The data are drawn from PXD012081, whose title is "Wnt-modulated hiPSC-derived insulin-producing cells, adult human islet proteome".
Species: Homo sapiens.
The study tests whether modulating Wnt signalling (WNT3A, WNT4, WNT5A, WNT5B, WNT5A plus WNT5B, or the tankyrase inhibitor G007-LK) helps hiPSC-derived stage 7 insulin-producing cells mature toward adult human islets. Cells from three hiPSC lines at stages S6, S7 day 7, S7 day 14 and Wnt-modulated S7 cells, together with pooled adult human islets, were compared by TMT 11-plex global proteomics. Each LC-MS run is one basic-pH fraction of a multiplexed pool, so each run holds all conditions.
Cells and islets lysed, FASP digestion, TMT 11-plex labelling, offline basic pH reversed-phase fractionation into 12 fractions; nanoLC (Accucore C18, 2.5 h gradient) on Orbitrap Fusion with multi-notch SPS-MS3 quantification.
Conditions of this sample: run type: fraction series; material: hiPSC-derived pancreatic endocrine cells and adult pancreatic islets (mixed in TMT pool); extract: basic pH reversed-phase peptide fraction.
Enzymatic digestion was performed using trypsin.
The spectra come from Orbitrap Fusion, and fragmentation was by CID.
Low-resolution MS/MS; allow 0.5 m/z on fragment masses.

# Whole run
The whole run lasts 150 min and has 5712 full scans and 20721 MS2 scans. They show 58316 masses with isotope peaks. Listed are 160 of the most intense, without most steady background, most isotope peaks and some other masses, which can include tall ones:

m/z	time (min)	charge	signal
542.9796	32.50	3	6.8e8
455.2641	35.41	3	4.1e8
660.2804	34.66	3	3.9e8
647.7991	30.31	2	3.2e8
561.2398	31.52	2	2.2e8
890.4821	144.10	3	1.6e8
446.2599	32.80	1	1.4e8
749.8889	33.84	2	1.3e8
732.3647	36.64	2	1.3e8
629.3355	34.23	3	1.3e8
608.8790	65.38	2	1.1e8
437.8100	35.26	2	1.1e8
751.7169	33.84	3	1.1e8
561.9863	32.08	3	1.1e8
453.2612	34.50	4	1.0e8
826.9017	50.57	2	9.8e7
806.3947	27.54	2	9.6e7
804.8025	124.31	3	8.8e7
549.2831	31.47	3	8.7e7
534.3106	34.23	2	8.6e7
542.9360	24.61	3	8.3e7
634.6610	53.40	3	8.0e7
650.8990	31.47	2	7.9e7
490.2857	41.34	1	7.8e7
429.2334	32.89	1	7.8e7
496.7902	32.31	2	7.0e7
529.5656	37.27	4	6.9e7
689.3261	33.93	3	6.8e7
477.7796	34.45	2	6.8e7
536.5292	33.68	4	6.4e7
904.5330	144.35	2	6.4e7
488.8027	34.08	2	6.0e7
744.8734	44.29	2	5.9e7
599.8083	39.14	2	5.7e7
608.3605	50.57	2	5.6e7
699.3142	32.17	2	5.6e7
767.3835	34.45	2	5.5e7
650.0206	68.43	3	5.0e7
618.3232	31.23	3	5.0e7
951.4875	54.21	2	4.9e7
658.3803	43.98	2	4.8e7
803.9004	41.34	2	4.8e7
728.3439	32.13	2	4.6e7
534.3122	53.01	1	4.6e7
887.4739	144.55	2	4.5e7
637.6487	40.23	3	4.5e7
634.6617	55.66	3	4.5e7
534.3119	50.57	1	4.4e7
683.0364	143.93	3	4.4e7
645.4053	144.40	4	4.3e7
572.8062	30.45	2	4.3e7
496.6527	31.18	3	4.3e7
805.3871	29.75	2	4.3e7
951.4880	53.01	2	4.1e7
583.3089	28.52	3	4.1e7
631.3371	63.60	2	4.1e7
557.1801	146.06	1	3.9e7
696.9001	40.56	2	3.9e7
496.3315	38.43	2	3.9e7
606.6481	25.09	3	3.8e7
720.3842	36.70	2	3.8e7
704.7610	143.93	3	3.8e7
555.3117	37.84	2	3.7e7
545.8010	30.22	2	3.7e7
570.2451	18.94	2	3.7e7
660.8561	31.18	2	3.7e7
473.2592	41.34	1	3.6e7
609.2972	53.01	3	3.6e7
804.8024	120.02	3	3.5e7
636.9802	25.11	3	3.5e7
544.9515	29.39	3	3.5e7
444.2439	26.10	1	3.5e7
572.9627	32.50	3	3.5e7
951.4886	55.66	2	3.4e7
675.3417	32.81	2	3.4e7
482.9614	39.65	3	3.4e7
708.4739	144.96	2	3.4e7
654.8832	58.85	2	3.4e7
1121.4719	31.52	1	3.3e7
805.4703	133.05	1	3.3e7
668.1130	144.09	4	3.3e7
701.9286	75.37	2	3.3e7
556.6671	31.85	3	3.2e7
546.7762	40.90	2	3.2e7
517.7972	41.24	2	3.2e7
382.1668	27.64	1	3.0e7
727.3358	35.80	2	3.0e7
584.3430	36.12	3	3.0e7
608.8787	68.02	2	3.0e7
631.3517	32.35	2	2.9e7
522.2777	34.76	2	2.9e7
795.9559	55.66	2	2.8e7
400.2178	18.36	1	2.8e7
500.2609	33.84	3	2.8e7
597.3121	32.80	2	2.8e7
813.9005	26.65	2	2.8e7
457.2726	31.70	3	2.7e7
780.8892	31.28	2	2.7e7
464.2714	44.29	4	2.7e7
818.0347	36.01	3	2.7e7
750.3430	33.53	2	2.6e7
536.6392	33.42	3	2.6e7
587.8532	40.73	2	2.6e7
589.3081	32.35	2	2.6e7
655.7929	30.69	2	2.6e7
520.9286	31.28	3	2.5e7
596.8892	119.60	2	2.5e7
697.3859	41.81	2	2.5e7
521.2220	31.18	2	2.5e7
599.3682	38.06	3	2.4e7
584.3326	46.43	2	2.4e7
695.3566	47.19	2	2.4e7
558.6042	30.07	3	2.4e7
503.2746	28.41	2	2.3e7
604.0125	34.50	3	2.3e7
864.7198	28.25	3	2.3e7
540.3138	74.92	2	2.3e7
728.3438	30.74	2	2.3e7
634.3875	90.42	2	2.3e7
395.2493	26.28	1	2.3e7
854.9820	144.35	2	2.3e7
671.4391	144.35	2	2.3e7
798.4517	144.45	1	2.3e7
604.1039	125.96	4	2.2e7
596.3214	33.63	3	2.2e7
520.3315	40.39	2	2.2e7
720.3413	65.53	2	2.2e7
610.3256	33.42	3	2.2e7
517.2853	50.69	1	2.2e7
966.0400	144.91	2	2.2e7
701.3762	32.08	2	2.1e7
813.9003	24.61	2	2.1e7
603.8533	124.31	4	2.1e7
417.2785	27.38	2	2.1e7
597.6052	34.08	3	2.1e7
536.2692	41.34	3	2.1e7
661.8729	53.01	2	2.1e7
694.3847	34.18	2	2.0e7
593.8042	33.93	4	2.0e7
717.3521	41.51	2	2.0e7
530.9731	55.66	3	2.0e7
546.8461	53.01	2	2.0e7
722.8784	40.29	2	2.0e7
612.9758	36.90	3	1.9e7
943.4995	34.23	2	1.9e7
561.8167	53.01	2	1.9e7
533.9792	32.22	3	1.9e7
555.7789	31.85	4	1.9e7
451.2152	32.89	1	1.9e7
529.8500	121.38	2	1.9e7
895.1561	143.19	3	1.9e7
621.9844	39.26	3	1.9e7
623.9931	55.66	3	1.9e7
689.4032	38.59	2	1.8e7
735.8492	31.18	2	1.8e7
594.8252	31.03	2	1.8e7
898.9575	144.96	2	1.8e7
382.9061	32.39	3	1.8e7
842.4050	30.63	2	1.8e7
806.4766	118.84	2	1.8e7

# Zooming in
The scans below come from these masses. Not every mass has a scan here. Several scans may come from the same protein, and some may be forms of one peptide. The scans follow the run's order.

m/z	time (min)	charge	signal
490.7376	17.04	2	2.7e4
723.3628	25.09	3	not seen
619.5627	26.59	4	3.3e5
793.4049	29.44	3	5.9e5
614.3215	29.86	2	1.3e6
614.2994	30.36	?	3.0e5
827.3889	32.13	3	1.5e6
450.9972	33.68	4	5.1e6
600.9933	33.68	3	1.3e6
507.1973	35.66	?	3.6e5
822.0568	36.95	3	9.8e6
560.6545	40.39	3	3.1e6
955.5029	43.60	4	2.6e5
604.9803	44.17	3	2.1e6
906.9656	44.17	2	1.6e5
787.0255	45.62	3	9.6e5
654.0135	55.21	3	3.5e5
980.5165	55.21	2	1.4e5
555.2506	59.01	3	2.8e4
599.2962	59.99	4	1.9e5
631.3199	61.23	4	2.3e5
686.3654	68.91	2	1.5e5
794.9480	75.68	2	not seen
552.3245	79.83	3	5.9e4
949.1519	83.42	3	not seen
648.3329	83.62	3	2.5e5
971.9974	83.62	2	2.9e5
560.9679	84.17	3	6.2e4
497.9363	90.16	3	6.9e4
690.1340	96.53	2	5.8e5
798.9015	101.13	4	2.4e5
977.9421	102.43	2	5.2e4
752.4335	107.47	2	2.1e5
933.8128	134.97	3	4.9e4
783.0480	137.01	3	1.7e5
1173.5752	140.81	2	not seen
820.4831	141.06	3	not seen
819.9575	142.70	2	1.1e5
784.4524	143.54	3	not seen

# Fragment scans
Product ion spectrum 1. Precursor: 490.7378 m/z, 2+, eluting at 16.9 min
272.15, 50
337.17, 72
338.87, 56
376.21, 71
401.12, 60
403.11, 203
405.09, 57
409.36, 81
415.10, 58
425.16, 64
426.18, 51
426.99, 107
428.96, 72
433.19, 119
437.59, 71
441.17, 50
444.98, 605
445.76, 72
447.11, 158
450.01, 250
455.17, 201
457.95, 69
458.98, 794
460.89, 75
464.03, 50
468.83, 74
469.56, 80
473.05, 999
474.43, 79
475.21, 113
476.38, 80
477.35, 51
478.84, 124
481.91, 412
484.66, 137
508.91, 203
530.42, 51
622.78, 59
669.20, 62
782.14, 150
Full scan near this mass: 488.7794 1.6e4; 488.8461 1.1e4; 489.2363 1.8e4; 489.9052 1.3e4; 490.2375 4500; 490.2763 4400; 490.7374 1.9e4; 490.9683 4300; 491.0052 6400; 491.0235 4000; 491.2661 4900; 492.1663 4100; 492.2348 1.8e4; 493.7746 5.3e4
Ions assigned: nothing assigned
Sequence: no peptide assigned

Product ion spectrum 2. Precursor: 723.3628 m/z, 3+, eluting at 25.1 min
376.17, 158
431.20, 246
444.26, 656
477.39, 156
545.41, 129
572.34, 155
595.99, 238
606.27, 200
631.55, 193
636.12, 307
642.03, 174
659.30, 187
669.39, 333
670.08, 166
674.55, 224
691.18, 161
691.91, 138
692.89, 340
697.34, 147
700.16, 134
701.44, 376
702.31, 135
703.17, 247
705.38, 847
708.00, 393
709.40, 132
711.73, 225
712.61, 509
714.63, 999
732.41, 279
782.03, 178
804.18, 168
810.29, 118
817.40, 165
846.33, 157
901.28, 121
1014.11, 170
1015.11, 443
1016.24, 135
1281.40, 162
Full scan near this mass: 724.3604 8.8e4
Ions assigned:
- y1, 376.17
- y2, 477.39
- y3, 606.27
- y4, 705.38
- b5 2+, 444.26
- b8 2+, 595.99
- b9 2+, 631.55
- b11 2+, 732.41
- b12 2+, 782.03
- b13 2+, 846.33
- y8-H2O 2+, 545.41
Sequence: [TMT6plex]-QREEN[Deamidated]SSEASDVETK[TMT6plex] (prob. 80%) / [TMT6plex]-Q[Deamidated]REENSSEASDVETK[TMT6plex] (prob. 15%)

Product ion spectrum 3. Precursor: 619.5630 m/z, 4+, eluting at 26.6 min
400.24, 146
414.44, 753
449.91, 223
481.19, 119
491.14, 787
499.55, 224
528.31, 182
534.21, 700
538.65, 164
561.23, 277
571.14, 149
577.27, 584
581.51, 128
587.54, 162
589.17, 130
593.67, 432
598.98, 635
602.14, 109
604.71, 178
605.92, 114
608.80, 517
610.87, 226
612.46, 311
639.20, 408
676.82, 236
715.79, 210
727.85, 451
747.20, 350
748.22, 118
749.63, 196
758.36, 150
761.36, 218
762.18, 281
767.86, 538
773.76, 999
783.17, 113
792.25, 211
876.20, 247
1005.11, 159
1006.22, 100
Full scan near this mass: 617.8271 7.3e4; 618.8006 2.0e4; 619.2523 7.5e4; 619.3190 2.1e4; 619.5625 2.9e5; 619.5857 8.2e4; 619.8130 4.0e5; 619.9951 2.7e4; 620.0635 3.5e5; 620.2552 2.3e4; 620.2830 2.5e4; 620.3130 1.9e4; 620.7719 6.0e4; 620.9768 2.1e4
Ions assigned:
- y3, 400.24
- y8 2+, 449.91
- y10 2+, 577.27
- y11 3+, 414.44
- y13 3+, 491.14
- y14 3+, 534.21
- y19 3+, 715.79
- b3, 561.23
- b5, 747.20
- b6, 876.20
- b19 3+, 767.86
- y17 3+ or y5-H2O, 639.20
- b5 iso1, 748.22
Sequence: [TMT6plex]-TTEGEEETESRVPGSTRPQR (prob. 90%)

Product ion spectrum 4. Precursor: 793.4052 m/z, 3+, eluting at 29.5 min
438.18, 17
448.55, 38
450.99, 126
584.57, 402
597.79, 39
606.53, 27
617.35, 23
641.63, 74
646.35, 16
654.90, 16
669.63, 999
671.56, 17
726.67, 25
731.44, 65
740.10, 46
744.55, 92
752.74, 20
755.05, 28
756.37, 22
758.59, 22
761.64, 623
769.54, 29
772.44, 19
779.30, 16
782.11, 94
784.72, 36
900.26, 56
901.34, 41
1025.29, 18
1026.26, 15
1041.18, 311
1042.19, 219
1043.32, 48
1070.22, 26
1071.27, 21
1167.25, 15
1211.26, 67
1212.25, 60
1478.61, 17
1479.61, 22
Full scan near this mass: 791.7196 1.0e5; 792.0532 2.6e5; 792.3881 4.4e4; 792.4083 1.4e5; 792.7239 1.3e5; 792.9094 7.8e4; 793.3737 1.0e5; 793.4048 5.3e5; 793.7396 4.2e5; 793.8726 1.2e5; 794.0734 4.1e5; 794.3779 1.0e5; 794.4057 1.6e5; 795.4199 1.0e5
Ions assigned:
- y4, 617.35
- y7, 900.26
- y7 2+, 450.99
- y9, 1070.22
- y10 2+, 584.57
- y12 2+, 669.63
- y13 2+, 726.67
- b6, 756.37
- b9, 1041.18
- b11, 1211.26
- b14, 1478.61
- y7 iso1, 901.34
- b9 iso1, 1042.19
- y9 iso1, 1071.27
- b11 iso1, 1212.25
Sequence: [TMT6plex]-VGP[Oxidation]P[Oxidation]GSNGNP[Oxidation]GPP[Oxidation]GP[Oxidation]P[Oxidation]GPSGK[TMT6plex] (prob. 55%)

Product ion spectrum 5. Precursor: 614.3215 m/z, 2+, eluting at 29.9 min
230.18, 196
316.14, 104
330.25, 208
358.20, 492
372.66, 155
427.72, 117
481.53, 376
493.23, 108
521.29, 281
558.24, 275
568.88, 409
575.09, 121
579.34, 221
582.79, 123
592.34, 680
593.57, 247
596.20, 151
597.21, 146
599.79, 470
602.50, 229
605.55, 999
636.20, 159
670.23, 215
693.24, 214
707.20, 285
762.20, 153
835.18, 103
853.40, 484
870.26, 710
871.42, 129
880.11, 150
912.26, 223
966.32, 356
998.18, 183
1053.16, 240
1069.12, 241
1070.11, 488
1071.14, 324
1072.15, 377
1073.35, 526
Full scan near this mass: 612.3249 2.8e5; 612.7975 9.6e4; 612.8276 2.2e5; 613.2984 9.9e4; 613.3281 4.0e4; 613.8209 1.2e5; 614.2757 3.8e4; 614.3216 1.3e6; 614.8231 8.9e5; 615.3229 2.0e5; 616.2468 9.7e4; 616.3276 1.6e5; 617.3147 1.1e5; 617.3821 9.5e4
Ions assigned:
- y5, 636.20
- y6, 707.20
- y7, 870.26
- b1, 358.20
- b2, 521.29
- b3, 592.34
- b4, 693.24
- b5, 853.40
- b6, 966.32
- b7, 1053.16
- b3-NH3, 575.09
- b5-H2O, 835.18
- a1, 330.25
- a2, 493.23
- prec-H2O 2+, 605.55
- y7 iso1, 871.42
Sequence: [TMT6plex]-QYATC[Carbamidomethyl]LSR (prob. 99%)

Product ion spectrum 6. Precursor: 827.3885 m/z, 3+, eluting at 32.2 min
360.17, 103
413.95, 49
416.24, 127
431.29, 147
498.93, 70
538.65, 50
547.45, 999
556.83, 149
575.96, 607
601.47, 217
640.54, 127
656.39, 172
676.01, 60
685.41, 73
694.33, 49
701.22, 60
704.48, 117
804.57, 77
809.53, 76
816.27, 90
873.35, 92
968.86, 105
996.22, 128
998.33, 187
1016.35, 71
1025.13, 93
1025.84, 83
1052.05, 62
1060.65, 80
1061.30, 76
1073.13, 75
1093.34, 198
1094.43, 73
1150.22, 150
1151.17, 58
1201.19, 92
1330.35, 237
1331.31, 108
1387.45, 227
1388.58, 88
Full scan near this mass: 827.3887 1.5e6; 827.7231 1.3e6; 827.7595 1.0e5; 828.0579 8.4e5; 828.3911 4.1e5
Ions assigned:
- y3, 360.17
- y4, 431.29
- y10, 996.22
- y10 2+, 498.93
- y11, 1093.34
- y11 2+, 547.45
- y12 2+, 575.96
- y13 2+, 640.54
- y14 2+, 676.01
- y15 2+, 704.48
- y17 2+, 804.57
- b2, 416.24
- b5, 701.22
- b6, 816.27
- b7, 873.35
- b9, 1073.13
- b11, 1201.19
- b12, 1330.35
- b13, 1387.45
- b13 2+, 694.33
- b19 2+, 968.86
- b20 2+, 1025.84
- b13-H2O 2+, 685.41
- b20-H2O 2+, 1016.35
- b21-H2O 2+, 1052.05
- y6 or b11 2+, 601.47
- y11 iso1, 1094.43
- b12 iso1, 1331.31
- b13 iso1, 1388.58
Sequence: [TMT6plex]-GEP[Oxidation]GDDGP[Oxidation]SGAEGPP[Oxidation]GPQGLAGQR (prob. 70%)

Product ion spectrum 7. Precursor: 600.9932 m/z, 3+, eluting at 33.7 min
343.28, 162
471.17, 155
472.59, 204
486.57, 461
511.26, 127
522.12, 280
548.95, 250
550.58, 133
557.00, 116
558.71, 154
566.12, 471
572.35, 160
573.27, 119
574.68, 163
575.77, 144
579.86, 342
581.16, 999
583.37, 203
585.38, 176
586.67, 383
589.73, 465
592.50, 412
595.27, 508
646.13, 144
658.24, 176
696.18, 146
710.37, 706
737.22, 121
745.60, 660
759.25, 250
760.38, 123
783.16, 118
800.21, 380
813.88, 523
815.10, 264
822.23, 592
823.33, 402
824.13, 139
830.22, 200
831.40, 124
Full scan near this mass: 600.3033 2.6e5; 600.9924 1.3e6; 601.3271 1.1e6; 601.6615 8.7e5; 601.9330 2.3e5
Ions assigned:
- y4, 511.26
- y5, 658.24
- y6, 759.25
- y7, 830.22
- y10 2+, 558.71
- b4 2+, 343.28
- b7 2+, 486.57
- b8 2+, 522.12
- b9 2+, 572.35
- b10 2+, 646.13
- b11 2+, 710.37
- b12 2+, 745.60
- b13 2+, 813.88
- prec-H2O 3+, 595.27
- y6 iso1, 760.38
- y7 iso1, 831.40
Sequence: [TMT6plex]-GRLESAQATFQAHR (prob. 99%)

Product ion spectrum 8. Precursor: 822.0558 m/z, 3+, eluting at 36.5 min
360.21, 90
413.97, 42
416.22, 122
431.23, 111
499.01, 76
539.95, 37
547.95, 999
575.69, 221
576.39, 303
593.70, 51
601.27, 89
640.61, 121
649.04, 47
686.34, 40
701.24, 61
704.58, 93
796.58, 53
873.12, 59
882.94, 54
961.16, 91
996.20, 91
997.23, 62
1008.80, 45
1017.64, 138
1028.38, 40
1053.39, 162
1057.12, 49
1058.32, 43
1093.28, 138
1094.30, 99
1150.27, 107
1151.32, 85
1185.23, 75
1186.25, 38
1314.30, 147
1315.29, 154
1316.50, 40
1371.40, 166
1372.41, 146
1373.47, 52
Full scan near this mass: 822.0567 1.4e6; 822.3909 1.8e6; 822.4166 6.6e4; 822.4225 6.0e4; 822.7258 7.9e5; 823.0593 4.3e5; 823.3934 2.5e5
Ions assigned:
- y3, 360.21
- y4, 431.23
- y6, 601.27
- y10, 996.20
- y11, 1093.28
- y12, 1150.27
- y12 2+, 575.69
- y13 2+, 640.61
- y15 2+, 704.58
- y17 2+, 796.58
- b2, 416.22
- b5, 701.24
- b7, 873.12
- b9, 1057.12
- b11, 1185.23
- b12, 1314.30
- b13, 1371.40
- b13 2+, 686.34
- b19 2+, 961.16
- b20 2+, 1017.64
- b21 2+, 1053.39
- y10 iso1, 997.23
- y11 iso1, 1094.30
- y12 iso1, 1151.32
- b11 iso1, 1186.25
- b13 iso1, 1372.41
Sequence: [TMT6plex]-GEP[Oxidation]GDDGPSGAEGPP[Oxidation]GPQGLAGQR (prob. 65%)

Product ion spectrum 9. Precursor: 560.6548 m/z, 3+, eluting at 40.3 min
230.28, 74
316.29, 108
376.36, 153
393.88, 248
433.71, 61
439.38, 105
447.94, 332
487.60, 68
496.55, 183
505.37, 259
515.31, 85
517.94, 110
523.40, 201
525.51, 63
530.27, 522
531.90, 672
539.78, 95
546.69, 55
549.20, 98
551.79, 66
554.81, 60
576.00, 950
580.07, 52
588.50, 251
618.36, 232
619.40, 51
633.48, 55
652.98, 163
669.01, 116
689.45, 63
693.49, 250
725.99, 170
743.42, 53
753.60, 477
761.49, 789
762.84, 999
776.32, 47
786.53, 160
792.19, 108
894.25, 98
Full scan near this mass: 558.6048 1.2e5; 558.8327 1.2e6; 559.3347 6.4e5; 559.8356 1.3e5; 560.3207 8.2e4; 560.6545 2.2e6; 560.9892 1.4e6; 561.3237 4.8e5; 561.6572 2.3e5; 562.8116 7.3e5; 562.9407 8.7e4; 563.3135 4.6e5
Ions assigned:
- y7 2+, 576.00
- y8 2+, 633.48
- y9 2+, 669.01
- b3, 530.27
- b4, 693.49
- b5, 792.19
- b7 2+, 525.51
- b9 2+, 753.60
- y2-NH3, 515.31
- y4-NH3, 743.42
- y3 2+ or a1, 316.29
- prec-H2O 3+, 554.81
Sequence: [TMT6plex]-NADYVQEVK[TMT6plex]R (prob. 98%)

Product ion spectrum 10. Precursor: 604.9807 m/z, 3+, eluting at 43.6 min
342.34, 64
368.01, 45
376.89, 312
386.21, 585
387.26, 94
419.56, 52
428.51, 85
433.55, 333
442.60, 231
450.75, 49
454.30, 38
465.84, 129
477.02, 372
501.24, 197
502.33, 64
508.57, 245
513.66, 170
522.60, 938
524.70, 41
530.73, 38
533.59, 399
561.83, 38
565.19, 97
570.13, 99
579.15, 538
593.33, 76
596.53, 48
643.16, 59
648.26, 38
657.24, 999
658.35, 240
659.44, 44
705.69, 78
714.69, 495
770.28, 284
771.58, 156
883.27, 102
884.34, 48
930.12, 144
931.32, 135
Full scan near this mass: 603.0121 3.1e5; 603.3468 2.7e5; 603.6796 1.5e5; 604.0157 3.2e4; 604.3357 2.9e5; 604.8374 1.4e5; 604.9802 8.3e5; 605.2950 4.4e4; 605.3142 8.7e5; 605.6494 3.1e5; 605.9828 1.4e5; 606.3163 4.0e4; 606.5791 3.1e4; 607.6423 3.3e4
Ions assigned:
- y3, 386.21
- y4, 501.24
- y6, 657.24
- y8, 930.12
- y8 2+, 465.84
- b2, 454.30
- b5 2+, 342.34
- b7, 883.27
- b7 2+, 442.60
- b9 2+, 579.15
- b12 2+, 714.69
- y3-H2O, 368.01
- y9 2+ or b8 2+, 522.60
- y7 or b6, 770.28
- y3 iso1, 387.26
- y4 iso1, 502.33
- y6 iso1, 658.35
- b7 iso1, 884.34
Sequence: [TMT6plex]-SHTAGSLC[Carbamidomethyl]IGVDPNR (prob. 99%)

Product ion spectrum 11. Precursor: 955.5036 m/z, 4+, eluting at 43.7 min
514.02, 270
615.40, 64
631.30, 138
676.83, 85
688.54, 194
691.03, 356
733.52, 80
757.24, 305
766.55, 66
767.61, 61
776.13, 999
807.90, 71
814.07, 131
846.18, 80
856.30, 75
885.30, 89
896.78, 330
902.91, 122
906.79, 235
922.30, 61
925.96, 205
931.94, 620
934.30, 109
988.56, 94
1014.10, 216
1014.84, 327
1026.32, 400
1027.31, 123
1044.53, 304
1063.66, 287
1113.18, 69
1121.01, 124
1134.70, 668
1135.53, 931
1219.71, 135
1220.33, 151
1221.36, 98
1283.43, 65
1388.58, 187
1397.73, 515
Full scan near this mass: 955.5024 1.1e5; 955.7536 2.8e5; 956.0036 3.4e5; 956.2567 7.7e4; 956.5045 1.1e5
Ions assigned:
- y4, 631.30
- y5, 688.54
- y7, 856.30
- y9, 1026.32
- y9 2+, 514.02
- y12, 1283.43
- y13 2+, 691.03
- y15 2+, 776.13
- y18 2+, 896.78
- b9 2+, 615.40
- b18 2+, 1014.84
- b18 3+, 676.83
- b20 3+, 733.52
- b21 2+, 1135.53
- b21 3+, 757.24
- b23 2+, 1220.33
- b23 3+, 814.07
- b24 3+, 846.18
- b29 3+, 988.56
- b31 3+, 1044.53
- b32 3+, 1063.66
- b26 3+ or y28 3+, 902.91
- y19 2+ or b27 3+, 931.94
- b27-NH3 2+ or b27-H2O 2+, 1388.58
- y9 iso1, 1027.31
Sequence: [TMT6plex]-DGAAGVK[TMT6plex]GDRGETGAVGAP[Oxidation]GAP[Oxidation]GPP[Oxidation]GSP[Oxidation]GPAGPTGK[TMT6plex] (prob. 30%)

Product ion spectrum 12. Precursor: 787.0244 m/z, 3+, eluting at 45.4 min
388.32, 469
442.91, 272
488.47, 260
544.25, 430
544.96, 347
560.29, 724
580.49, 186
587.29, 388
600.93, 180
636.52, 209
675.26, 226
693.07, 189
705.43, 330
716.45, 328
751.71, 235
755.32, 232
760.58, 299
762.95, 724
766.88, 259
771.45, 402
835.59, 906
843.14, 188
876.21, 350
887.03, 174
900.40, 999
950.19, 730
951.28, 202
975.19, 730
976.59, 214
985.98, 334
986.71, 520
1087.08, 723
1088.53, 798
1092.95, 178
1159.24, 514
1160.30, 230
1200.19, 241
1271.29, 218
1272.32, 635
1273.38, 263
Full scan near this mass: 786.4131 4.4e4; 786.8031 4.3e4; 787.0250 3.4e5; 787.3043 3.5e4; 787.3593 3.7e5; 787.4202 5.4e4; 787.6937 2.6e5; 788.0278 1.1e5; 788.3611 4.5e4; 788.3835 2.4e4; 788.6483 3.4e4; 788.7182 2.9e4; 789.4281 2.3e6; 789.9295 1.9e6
Ions assigned:
- y3, 388.32
- y5, 560.29
- y6, 675.26
- y8, 950.19
- y9 2+, 544.25
- y10, 1200.19
- y10 2+, 600.93
- y11, 1271.29
- y12 2+, 693.07
- y15 2+, 887.03
- b3, 587.29
- b4, 716.45
- b5, 876.21
- b6, 975.19
- b7, 1088.53
- b8 2+, 580.49
- b10 2+, 705.43
- b11 2+, 762.95
- b12 2+, 843.14
- b13 2+, 900.40
- b15 2+, 986.71
- b17 2+, 1092.95
- y11 2+ or b9 2+, 636.52
- y8 iso1, 951.28
Sequence: [TMT6plex]-NQDEC[Carbamidomethyl]VIALHDC[Carbamidomethyl]N[Deamidated]GDVNR (prob. 99%)

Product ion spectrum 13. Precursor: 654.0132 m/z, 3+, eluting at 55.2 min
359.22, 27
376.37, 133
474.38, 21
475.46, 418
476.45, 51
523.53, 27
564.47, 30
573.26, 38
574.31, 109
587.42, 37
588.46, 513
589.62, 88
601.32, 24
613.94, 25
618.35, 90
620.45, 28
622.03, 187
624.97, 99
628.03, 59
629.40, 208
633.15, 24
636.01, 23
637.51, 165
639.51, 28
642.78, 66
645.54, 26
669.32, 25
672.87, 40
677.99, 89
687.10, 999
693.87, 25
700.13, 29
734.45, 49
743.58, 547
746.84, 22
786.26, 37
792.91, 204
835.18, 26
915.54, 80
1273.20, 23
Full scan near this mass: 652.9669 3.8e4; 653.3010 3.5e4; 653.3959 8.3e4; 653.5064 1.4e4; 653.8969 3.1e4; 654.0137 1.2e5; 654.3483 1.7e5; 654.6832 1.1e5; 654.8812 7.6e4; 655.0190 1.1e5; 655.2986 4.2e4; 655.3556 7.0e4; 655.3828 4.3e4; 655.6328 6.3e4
Ions assigned:
- y1, 376.37
- y2, 475.46
- y3, 588.46
- y7 2+, 523.53
- y9 2+, 645.54
- y10 2+, 693.87
- b3, 574.31
- b5, 786.26
- b6, 915.54
- b8 2+, 573.26
- b9 2+, 637.51
- b10 2+, 687.10
- b11 2+, 743.58
- b12 2+, 792.91
- y1-NH3, 359.22
- b8-H2O 2+, 564.47
- b10-H2O 2+, 677.99
- b11-H2O 2+, 734.45
- y2 iso1, 476.45
- y3 iso1, 589.62
Sequence: [TMT6plex]-DQTPDEN[Deamidated]DQVIVK[TMT6plex] (prob. 90%) / [TMT6plex]-DQTPDENDQ[Deamidated]VIVK[TMT6plex] (prob. 5%)

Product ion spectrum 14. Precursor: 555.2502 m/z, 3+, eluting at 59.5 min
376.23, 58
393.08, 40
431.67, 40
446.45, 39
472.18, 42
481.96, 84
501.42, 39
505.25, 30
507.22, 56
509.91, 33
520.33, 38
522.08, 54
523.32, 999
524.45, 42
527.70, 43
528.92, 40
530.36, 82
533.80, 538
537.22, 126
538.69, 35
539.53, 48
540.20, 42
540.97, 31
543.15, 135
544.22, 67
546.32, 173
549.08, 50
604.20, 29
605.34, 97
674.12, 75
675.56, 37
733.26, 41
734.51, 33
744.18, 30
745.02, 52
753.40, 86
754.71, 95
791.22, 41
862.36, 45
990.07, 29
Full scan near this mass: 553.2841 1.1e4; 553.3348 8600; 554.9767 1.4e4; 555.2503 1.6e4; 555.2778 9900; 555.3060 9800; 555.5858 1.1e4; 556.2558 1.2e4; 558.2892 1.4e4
Ions assigned:
- y4, 543.15
- y5, 674.12
- y8 2+, 530.36
- b3, 605.34
- b4, 791.22
- b5, 862.36
- b5 2+, 431.67
Sequence: [TMT6plex]-EMDWAQMAC[Carbamidomethyl]HR (prob. 99%)

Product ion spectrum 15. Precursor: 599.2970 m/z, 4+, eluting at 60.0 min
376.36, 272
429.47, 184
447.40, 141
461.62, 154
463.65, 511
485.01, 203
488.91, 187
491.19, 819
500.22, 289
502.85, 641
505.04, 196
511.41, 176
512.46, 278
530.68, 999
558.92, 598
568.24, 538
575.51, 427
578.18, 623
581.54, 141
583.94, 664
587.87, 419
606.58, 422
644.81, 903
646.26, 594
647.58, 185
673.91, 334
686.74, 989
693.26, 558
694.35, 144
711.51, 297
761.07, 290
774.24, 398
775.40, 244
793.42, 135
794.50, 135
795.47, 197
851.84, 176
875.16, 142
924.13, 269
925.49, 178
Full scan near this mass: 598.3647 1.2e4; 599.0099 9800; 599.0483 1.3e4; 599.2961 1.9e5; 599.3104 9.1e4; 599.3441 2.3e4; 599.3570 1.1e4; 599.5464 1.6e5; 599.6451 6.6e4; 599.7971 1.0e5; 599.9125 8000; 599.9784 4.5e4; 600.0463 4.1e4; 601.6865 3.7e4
Ions assigned:
- y1, 376.36
- y3, 578.18
- y4, 693.26
- y7 2+, 512.46
- y12 2+, 793.42
- y13 2+, 875.16
- b4, 646.26
- b10 2+, 686.74
- b11 3+, 511.41
- b13 2+, 851.84
- b13 3+, 568.24
- b14 3+, 606.58
- b15 3+, 644.81
- b16 3+, 673.91
- y11 3+ or b7 2+, 491.19
- y4 iso1, 694.35
Sequence: [TMT6plex]-LGMDYDGRPHC[Carbamidomethyl]GLDDSK[TMT6plex] (prob. 98%)

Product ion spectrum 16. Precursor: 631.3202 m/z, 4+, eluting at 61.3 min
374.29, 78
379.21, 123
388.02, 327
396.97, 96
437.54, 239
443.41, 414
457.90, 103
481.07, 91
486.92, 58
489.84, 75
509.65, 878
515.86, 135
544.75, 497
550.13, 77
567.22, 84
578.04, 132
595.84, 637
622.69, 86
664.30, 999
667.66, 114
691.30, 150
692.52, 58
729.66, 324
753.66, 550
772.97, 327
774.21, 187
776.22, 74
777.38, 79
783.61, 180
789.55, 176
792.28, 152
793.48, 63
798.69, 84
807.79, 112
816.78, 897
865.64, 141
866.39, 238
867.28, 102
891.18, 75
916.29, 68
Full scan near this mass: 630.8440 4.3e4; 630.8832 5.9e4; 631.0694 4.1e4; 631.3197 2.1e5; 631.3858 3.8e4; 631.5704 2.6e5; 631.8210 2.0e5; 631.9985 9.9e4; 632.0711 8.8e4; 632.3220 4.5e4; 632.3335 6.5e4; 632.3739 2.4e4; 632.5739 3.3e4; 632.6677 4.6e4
Ions assigned:
- y4, 789.55
- y9 2+, 664.30
- y10 2+, 729.66
- y10 3+, 486.92
- y11 2+, 772.97
- y11 3+, 515.86
- y12 2+, 816.78
- y12 3+, 544.75
- y13 2+, 866.39
- y14 2+, 916.29
- b4, 691.30
- b5, 792.28
- b7 2+, 489.84
- b10 2+, 667.66
- b12 2+, 753.66
- b17 3+, 783.61
- b5 iso1, 793.48
Sequence: [TMT6plex]-EANFTVSSMHGDMPQK[TMT6plex]ER (prob. 99%)

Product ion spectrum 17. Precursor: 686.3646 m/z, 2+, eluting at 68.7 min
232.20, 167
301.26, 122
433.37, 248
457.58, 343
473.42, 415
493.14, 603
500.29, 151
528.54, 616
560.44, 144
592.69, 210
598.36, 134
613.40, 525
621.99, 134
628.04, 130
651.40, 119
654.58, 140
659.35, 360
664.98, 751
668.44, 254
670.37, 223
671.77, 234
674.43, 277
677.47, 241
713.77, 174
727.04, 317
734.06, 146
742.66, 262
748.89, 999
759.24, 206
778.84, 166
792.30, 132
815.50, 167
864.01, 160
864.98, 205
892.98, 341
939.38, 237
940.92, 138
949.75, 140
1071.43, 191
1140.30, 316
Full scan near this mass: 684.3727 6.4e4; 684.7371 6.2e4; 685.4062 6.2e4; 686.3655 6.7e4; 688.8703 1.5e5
Ions assigned:
- y2, 232.20
- y6, 759.24
- y9, 1071.43
- b1, 301.26
- b3, 500.29
- b4, 613.40
- b8, 1140.30
- prec-H2O 2+, 677.47
Sequence: [TMT6plex]-AAQLPWEDGR (prob. 90%)

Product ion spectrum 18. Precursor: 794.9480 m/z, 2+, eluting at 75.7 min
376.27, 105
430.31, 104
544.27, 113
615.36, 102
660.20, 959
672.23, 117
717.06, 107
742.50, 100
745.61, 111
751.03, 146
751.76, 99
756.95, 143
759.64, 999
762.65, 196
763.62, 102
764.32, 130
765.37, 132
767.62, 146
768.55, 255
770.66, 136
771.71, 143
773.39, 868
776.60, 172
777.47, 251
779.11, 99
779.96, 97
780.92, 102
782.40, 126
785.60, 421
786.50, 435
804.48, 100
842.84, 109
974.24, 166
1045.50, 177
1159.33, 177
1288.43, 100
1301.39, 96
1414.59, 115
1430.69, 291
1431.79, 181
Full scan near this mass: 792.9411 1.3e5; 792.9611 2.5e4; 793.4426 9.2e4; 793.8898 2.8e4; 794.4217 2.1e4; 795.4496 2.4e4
Ions assigned:
- y8, 804.48
- y10, 974.24
- y11, 1045.50
- y12, 1159.33
- y13, 1288.43
- b2, 430.31
- b3, 544.27
- b4, 615.36
- b5, 672.23
- b12, 1301.39
- b13, 1414.59
- prec-H2O 2+, 785.60
Sequence: [TMT6plex]-AENAGLSSTAGLLR (prob. 99%)

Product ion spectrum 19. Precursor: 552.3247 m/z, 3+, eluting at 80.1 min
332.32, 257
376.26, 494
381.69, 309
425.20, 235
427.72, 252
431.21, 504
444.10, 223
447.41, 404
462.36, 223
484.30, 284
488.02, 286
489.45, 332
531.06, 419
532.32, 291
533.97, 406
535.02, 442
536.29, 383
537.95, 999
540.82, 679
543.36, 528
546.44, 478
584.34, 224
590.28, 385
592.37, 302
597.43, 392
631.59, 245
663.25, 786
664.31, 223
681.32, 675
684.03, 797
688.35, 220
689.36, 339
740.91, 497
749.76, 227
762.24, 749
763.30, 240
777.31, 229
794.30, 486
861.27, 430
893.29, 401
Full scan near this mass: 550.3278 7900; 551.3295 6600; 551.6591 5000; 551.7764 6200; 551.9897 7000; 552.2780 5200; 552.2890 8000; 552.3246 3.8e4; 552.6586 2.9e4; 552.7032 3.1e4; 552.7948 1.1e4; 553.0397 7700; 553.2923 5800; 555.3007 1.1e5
Ions assigned:
- y3, 425.20
- y5, 681.32
- y6, 794.30
- y7, 893.29
- y7 2+, 447.41
- y9 2+, 532.32
- b3, 592.37
- b4, 663.25
- b5, 762.24
- b6, 861.27
- b6 2+, 431.21
- b11 2+, 740.91
- y6-NH3, 777.31
- prec-H2O 3+, 546.44
- b4 iso1, 664.31
- b5 iso1, 763.30
Sequence: [TMT6plex]-FTNAVVLQQHIR (prob. 99%)

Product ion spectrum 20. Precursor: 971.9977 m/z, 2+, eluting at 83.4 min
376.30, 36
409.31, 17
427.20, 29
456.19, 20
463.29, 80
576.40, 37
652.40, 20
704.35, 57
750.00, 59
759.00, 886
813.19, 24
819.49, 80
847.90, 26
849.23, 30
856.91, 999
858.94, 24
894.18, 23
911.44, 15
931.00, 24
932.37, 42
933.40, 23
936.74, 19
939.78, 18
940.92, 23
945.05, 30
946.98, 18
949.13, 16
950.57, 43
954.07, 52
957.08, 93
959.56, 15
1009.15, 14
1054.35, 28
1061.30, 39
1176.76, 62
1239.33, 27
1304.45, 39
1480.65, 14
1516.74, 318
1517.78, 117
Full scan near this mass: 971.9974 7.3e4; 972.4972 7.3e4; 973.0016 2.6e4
Ions assigned:
- y1, 376.30
- y2, 463.29
- y3, 576.40
- y4, 704.35
- y5, 819.49
- y6, 932.37
- y8, 1176.76
- y11, 1516.74
- y11 2+, 759.00
- y13 2+, 856.91
- b4, 427.20
- b11, 1239.33
- b13, 1480.65
- y13-H2O 2+, 847.90
- y6 iso1, 933.40
- y11 iso1, 1517.78
Sequence: TEPVPDQDELDQLSK[TMT6plex] (prob. 99%)

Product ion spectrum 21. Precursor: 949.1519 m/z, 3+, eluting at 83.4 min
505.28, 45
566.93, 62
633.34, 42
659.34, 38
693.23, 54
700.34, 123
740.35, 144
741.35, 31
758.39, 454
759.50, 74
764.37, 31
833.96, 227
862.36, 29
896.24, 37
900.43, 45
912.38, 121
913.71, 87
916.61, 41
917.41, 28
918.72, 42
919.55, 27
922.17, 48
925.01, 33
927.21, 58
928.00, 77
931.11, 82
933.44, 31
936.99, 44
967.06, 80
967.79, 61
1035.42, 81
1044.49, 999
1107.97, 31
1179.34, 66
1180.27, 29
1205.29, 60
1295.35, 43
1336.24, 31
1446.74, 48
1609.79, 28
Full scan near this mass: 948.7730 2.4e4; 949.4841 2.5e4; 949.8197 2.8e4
Ions assigned:
- y5, 505.28
- y7, 633.34
- y8, 764.37
- y11, 1035.42
- y12 2+, 566.93
- y15 2+, 700.34
- y18 2+, 833.96
- y19 2+, 862.36
- y20 2+, 918.72
- y23 2+, 1044.49
- b4, 659.34
- b5, 758.39
- b7, 912.38
- b13, 1446.74
- b27 2+, 1336.24
- b5-H2O, 740.35
- b5 iso1, 759.50
Sequence: [TMT6plex]-QTISVPGPP[Oxidation]GPP[Oxidation]GPP[Oxidation]GPP[Oxidation]GTMGASSGVR (prob. 30%)

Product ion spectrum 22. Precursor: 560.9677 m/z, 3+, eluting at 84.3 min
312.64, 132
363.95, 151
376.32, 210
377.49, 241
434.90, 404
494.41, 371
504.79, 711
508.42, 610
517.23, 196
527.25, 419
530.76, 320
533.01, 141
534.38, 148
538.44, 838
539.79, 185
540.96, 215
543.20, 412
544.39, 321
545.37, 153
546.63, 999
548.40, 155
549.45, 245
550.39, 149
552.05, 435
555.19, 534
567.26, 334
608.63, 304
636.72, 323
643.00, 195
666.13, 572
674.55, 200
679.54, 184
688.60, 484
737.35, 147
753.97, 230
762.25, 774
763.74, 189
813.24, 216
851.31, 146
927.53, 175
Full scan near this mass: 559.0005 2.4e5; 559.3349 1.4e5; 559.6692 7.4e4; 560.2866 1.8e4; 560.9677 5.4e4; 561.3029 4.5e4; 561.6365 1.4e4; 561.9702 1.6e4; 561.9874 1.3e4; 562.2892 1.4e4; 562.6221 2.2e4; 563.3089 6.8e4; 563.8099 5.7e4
Ions assigned:
- y4, 567.26
- y5, 666.13
- y6, 813.24
- y7, 927.53
- b6 2+, 434.90
- b7 2+, 508.42
- b9 2+, 608.63
- b10 2+, 688.60
- b11 2+, 753.97
- b5-NH3, 737.35
- b10-H2O 2+, 679.54
- prec-H2O 3+, 555.19
Sequence: [TMT6plex]-RTGPLNFVTC[Carbamidomethyl]MR (prob. 99%)

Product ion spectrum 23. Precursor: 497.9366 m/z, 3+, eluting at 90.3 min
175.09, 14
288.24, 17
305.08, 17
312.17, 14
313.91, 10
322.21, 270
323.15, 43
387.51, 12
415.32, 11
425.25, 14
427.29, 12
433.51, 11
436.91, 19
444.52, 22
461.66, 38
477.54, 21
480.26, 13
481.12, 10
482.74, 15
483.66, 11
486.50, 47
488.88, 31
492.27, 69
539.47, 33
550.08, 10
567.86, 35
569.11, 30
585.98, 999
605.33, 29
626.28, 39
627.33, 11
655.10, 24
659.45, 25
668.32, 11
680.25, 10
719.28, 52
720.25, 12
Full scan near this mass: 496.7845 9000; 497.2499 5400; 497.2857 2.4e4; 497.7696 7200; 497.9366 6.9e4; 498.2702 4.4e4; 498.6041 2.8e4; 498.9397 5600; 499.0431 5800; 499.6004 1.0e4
Ions assigned:
- y5, 626.28
- b3, 605.33
- b4, 719.28
- b9 2+, 659.45
- y5 iso1, 627.33
- b4 iso1, 720.25
Sequence: [TMT6plex]-IFDNFSNLHR (prob. 90%)

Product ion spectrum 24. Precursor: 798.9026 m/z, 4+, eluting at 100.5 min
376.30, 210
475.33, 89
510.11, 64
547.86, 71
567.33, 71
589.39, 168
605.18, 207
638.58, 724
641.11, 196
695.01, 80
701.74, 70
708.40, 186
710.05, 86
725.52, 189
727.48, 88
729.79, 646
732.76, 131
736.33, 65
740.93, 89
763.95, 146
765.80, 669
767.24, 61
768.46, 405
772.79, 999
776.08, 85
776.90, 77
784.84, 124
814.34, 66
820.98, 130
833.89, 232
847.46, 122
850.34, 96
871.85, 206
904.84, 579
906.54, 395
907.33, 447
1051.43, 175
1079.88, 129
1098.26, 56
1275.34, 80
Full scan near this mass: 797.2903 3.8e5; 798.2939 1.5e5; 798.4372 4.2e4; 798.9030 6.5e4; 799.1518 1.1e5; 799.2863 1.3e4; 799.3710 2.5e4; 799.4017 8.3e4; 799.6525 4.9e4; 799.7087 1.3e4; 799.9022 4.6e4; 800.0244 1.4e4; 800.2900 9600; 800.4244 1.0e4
Ions assigned:
- y8, 768.46
- y11, 1051.43
- y17 2+, 732.76
- y24 3+, 740.93
- b4, 708.40
- b10 2+, 729.79
- y21-H2O 2+, 906.54
Sequence: [TMT6plex]-M[Oxidation]ALFYVARYPGPDAAAAAGPEGAEAGAHGR with an M+3 precursor (prob. 45%)

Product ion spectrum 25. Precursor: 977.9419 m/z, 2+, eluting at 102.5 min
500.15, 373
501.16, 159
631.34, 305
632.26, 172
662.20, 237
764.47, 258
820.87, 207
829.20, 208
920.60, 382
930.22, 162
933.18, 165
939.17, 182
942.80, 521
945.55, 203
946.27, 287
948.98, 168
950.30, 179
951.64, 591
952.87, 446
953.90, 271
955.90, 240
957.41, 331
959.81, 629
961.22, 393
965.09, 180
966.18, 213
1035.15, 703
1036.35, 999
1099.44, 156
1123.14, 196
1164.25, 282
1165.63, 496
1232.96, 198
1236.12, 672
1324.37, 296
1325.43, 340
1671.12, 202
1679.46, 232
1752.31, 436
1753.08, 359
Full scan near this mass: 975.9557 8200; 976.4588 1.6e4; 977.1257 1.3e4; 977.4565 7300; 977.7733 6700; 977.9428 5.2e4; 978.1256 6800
Ions assigned:
- y4, 662.20
- y7, 1035.15
- y8, 1164.25
- y9, 1324.37
- y12 2+, 820.87
- b5, 500.15
- b6, 631.34
- b5 iso1, 501.16
Sequence: [Acetyl]-SGEIAMC[Carbamidomethyl]EPEFGNDK[TMT6plex] (prob. 90%)

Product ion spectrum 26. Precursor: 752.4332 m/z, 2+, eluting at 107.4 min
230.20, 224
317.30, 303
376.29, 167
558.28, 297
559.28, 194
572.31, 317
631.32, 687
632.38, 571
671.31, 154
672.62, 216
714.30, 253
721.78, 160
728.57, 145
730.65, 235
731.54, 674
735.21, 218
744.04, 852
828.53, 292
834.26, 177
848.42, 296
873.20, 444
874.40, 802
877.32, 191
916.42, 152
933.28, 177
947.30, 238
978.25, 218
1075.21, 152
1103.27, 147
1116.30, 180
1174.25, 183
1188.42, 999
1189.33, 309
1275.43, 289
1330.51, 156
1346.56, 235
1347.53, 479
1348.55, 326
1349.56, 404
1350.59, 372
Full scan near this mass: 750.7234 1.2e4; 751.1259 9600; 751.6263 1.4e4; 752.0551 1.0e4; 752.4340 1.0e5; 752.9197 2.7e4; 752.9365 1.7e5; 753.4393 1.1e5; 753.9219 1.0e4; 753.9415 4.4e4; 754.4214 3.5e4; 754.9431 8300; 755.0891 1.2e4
Ions assigned:
- y5, 631.32
- b3, 558.28
- b4, 671.31
- b6, 873.20
Sequence: [TMT6plex]-TVQISDLETLR (prob. 90%)

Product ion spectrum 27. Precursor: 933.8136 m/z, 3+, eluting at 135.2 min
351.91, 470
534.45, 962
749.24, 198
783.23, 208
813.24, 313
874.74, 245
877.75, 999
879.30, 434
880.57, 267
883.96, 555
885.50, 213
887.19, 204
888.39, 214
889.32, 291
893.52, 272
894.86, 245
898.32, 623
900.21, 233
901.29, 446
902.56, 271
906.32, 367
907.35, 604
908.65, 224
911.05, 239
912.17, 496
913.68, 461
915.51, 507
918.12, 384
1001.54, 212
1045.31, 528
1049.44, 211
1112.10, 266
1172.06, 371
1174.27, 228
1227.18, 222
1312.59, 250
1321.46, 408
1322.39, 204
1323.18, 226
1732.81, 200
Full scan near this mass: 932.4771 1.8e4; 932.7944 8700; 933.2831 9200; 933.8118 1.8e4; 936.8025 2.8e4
Ions assigned:
- y4 2+, 351.91
- y7 2+, 534.45
- y11 2+, 749.24
- y12 2+, 813.24
- y13 2+, 877.75
- y18 2+, 1172.06
- b13, 1732.81
- y19-H2O 2+, 1227.18
- b14-H2O 2+, 901.29
- a6, 902.56
- b16 2+ or y16-H2O 2+, 1049.44
Sequence: [TMT6plex]-VQLNVFDEQGEEDSYDLK[TMT6plex]GR (prob. 90%)

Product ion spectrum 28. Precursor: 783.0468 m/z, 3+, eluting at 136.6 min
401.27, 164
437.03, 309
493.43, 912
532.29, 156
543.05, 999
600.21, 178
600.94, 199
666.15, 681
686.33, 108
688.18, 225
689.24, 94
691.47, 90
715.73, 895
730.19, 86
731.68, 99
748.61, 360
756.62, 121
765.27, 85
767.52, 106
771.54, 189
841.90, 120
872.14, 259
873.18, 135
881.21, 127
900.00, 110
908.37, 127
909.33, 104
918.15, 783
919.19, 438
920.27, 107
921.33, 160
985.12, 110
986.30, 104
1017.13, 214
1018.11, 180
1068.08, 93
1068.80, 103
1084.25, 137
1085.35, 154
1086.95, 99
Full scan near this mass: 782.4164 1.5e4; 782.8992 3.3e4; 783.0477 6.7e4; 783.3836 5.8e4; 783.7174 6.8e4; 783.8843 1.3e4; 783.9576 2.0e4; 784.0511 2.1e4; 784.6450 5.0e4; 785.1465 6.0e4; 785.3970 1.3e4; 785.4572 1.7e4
Ions assigned:
- y6, 688.18
- y8, 918.15
- y9, 1017.13
- b3, 600.94
- b4, 730.19
- b6, 872.14
- b7, 985.12
- b8, 1084.25
- b9 2+, 600.21
- b10 2+, 666.15
- b11 2+, 715.73
- b15 2+, 908.37
- b18 2+, 1086.95
- y6 iso1, 689.24
- b6 iso1, 873.18
- y8 iso1, 919.19
Sequence: [TMT6plex]-DQQEAALVDMVN[Deamidated]DGVEDLR (prob. 40%)

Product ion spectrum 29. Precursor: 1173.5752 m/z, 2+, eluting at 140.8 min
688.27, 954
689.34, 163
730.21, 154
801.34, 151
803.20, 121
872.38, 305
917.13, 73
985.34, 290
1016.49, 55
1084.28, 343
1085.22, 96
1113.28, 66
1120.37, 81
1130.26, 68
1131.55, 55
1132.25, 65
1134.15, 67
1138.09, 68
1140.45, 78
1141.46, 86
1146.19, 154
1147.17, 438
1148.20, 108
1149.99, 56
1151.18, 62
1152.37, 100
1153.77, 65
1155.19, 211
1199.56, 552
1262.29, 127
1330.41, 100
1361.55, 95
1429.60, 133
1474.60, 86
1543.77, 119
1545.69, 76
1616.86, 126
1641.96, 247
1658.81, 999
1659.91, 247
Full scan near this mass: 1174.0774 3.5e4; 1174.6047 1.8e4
Ions assigned:
- y6, 688.27
- y7, 803.20
- y8, 917.13
- y9, 1016.49
- y10, 1147.17
- y11, 1262.29
- y12, 1361.55
- y13, 1474.60
- y14, 1545.69
- y15, 1616.86
- b4, 730.21
- b5, 801.34
- b6, 872.38
- b7, 985.34
- b8, 1084.28
- b9, 1199.56
- b10, 1330.41
- b11, 1429.60
- b12, 1543.77
- b13, 1658.81
- y10-NH3, 1130.26
- y6 iso1, 689.34
- b8 iso1, 1085.22
- y10 iso1, 1148.20
- b13 iso1, 1659.91
Sequence: [TMT6plex]-DQQEAALVDMVNDGVEDLR (prob. 99%)

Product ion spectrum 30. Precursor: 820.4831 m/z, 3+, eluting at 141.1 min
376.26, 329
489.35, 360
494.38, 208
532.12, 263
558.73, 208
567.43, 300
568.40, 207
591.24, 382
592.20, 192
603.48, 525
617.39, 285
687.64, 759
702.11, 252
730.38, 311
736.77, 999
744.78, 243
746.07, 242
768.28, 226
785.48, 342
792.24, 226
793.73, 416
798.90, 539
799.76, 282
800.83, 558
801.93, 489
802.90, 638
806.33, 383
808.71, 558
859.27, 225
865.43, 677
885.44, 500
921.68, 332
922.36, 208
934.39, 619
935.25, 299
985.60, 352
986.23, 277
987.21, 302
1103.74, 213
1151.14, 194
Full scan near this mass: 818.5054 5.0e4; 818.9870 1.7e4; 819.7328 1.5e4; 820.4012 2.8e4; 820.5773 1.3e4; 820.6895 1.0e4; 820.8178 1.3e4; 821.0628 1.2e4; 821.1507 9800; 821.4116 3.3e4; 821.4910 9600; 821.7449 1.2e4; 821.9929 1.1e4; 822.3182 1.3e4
Ions assigned:
- y1, 376.26
- y2, 489.35
- y3, 617.39
- y4, 730.38
- y5, 859.27
- y11 2+, 793.73
- b6 2+, 558.73
- b8 2+, 687.64
- b10 2+, 800.83
- b11 2+, 865.43
- b12 2+, 922.36
- b13 2+, 986.23
- b5 2+ or y6 2+, 494.38
- y10 2+ or b9 2+, 736.77
- b10-H2O 2+ or b10-NH3 2+, 792.24
Sequence: [TMT6plex]-EK[TMT6plex]GTLEQEVQELQLK[TMT6plex] (prob. 99%)

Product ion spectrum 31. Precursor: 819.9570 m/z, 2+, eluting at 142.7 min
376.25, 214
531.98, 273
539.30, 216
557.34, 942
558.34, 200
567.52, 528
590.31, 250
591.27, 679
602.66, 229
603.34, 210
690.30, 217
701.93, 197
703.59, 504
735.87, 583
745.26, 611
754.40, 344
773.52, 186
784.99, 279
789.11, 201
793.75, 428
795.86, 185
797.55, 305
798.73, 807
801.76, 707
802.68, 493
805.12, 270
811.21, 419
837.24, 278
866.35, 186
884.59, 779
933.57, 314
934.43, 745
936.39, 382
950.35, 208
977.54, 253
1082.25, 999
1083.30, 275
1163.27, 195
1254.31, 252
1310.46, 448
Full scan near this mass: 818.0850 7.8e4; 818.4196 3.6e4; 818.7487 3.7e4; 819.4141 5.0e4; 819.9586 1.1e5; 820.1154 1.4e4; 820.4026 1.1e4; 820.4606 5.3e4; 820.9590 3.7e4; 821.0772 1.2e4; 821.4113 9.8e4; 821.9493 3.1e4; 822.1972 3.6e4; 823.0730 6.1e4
Ions assigned:
- y5, 557.34
- y7, 773.52
- y8, 936.39
- y11, 1310.46
- b3, 590.31
- b4, 703.59
- b5, 866.35
- y5-H2O, 539.30
- b6-NH3, 950.35
- prec-H2O 2+, 811.21
- y5 iso1, 558.34
Sequence: [TMT6plex]-VFNIYTDATPLR (prob. 99%)

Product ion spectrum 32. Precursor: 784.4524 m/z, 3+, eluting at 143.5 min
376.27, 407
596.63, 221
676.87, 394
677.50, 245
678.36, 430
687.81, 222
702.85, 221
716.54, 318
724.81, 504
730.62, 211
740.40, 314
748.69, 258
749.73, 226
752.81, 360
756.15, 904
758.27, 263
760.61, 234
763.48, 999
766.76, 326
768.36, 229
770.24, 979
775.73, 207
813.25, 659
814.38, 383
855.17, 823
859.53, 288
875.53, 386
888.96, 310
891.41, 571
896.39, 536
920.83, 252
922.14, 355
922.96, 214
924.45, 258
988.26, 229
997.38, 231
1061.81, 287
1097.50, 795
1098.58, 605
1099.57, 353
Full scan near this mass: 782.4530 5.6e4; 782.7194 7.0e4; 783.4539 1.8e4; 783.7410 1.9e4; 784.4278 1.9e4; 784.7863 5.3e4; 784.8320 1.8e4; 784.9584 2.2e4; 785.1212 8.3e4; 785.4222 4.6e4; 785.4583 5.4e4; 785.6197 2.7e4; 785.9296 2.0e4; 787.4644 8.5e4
Ions assigned:
- y1, 376.27
- y4, 716.54
- y12 2+, 997.38
- b6 2+, 596.63
- b7 2+, 676.87
- b8 2+, 770.24
- b11 2+, 924.45
- y12-H2O 2+ or b12 2+, 988.26
Sequence: [TMT6plex]-EAYLK[TMT6plex]EC[Carbamidomethyl]WPLVQK[TMT6plex] (prob. 99%)

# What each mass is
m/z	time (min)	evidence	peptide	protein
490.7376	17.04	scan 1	no label	-
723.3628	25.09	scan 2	[TMT6plex]-QREEN[Deamidated]SSEASDVETK[TMT6plex] (site uncertain)	SYNE2
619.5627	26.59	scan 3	[TMT6plex]-TTEGEEETESRVPGSTRPQR	SYNE2
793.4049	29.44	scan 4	[TMT6plex]-VGP[Oxidation]P[Oxidation]GSNGNP[Oxidation]GPP[Oxidation]GP[Oxidation]P[Oxidation]GPSGK[TMT6plex] (uncertain)	COL2A1, if the peptide is right
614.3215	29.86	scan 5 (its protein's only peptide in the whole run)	[TMT6plex]-QYATC[Carbamidomethyl]LSR	GGCX (rests on one peptide)
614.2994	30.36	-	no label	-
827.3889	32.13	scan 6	[TMT6plex]-GEP[Oxidation]GDDGP[Oxidation]SGAEGPP[Oxidation]GPQGLAGQR (uncertain)	COL2A1, if the peptide is right
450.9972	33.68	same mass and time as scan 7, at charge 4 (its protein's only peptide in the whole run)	[TMT6plex]-GRLESAQATFQAHR	ARFIP2 (rests on one peptide)
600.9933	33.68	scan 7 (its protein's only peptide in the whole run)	[TMT6plex]-GRLESAQATFQAHR	ARFIP2 (rests on one peptide)
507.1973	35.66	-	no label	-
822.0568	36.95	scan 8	[TMT6plex]-GEP[Oxidation]GDDGPSGAEGPP[Oxidation]GPQGLAGQR (uncertain)	COL2A1, if the peptide is right
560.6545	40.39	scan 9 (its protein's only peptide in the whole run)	[TMT6plex]-NADYVQEVK[TMT6plex]R	VAT1L (rests on one peptide)
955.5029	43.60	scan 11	[TMT6plex]-DGAAGVK[TMT6plex]GDRGETGAVGAP[Oxidation]GAP[Oxidation]GPP[Oxidation]GSP[Oxidation]GPAGPTGK[TMT6plex] (only a guess)	COL2A1, if the peptide is right
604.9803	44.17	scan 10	[TMT6plex]-SHTAGSLC[Carbamidomethyl]IGVDPNR	CPA1
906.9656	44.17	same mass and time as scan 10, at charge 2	[TMT6plex]-SHTAGSLC[Carbamidomethyl]IGVDPNR	CPA1
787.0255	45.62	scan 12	[TMT6plex]-NQDEC[Carbamidomethyl]VIALHDC[Carbamidomethyl]N[Deamidated]GDVNR	UBAP2L
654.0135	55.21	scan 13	[TMT6plex]-DQTPDEN[Deamidated]DQVIVK[TMT6plex] (site uncertain)	IGF2BP1
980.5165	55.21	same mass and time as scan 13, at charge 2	[TMT6plex]-DQTPDEN[Deamidated]DQVIVK[TMT6plex] (site uncertain)	IGF2BP1
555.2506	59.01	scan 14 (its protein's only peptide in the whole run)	[TMT6plex]-EMDWAQMAC[Carbamidomethyl]HR	SMG5 (rests on one peptide)
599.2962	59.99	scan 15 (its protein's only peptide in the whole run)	[TMT6plex]-LGMDYDGRPHC[Carbamidomethyl]GLDDSK[TMT6plex]	ERI1 (rests on one peptide)
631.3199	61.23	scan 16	[TMT6plex]-EANFTVSSMHGDMPQK[TMT6plex]ER	EIF4A3
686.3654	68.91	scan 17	[TMT6plex]-AAQLPWEDGR	B4GALT7
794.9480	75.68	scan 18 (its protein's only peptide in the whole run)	[TMT6plex]-AENAGLSSTAGLLR	JUNB (rests on one peptide)
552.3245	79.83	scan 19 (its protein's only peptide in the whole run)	[TMT6plex]-FTNAVVLQQHIR	SALL1 (or a close relative) (rests on one peptide)
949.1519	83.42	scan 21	[TMT6plex]-QTISVPGPP[Oxidation]GPP[Oxidation]GPP[Oxidation]GPP[Oxidation]GTMGASSGVR (only a guess)	COL18A1, if the peptide is right
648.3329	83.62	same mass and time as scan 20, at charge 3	TEPVPDQDELDQLSK[TMT6plex]	CPA1
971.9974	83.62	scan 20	TEPVPDQDELDQLSK[TMT6plex]	CPA1
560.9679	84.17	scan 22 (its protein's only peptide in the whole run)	[TMT6plex]-RTGPLNFVTC[Carbamidomethyl]MR	C11orf54 (rests on one peptide)
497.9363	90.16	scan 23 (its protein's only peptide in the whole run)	[TMT6plex]-IFDNFSNLHR	ZNF195 (rests on one peptide)
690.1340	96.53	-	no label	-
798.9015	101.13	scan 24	[TMT6plex]-M[Oxidation]ALFYVARYPGPDAAAAAGPEGAEAGAHGR with an M+3 precursor (only a guess)	DDX51, if the peptide is right
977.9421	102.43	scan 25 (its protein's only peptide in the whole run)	[Acetyl]-SGEIAMC[Carbamidomethyl]EPEFGNDK[TMT6plex]	AQP8 (rests on one peptide)
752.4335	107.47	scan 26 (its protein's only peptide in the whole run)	[TMT6plex]-TVQISDLETLR	PRMT2 (rests on one peptide)
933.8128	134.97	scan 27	[TMT6plex]-VQLNVFDEQGEEDSYDLK[TMT6plex]GR	DIAPH1
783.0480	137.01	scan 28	[TMT6plex]-DQQEAALVDMVN[Deamidated]DGVEDLR (only a guess)	GSTP1, if the peptide is right
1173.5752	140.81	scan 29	[TMT6plex]-DQQEAALVDMVNDGVEDLR	GSTP1
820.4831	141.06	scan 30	[TMT6plex]-EK[TMT6plex]GTLEQEVQELQLK[TMT6plex]	AKAP9
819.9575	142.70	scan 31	[TMT6plex]-VFNIYTDATPLR	DDX51
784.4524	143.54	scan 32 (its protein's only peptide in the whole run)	[TMT6plex]-EAYLK[TMT6plex]EC[Carbamidomethyl]WPLVQK[TMT6plex]	KRR1 (rests on one peptide)

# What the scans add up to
- Scans 2 and 3: 2 peptides of Nesprin-2 (SYNE2, Q8WXH0). These scans cover residues 3215-3229 and 6807-6826 of its 6885 residues.
- Scans 10 and 20: 2 peptides of Carboxypeptidase A1 (CPA1, P15085). These scans cover residues 241-255 and 320-334 of its 419 residues.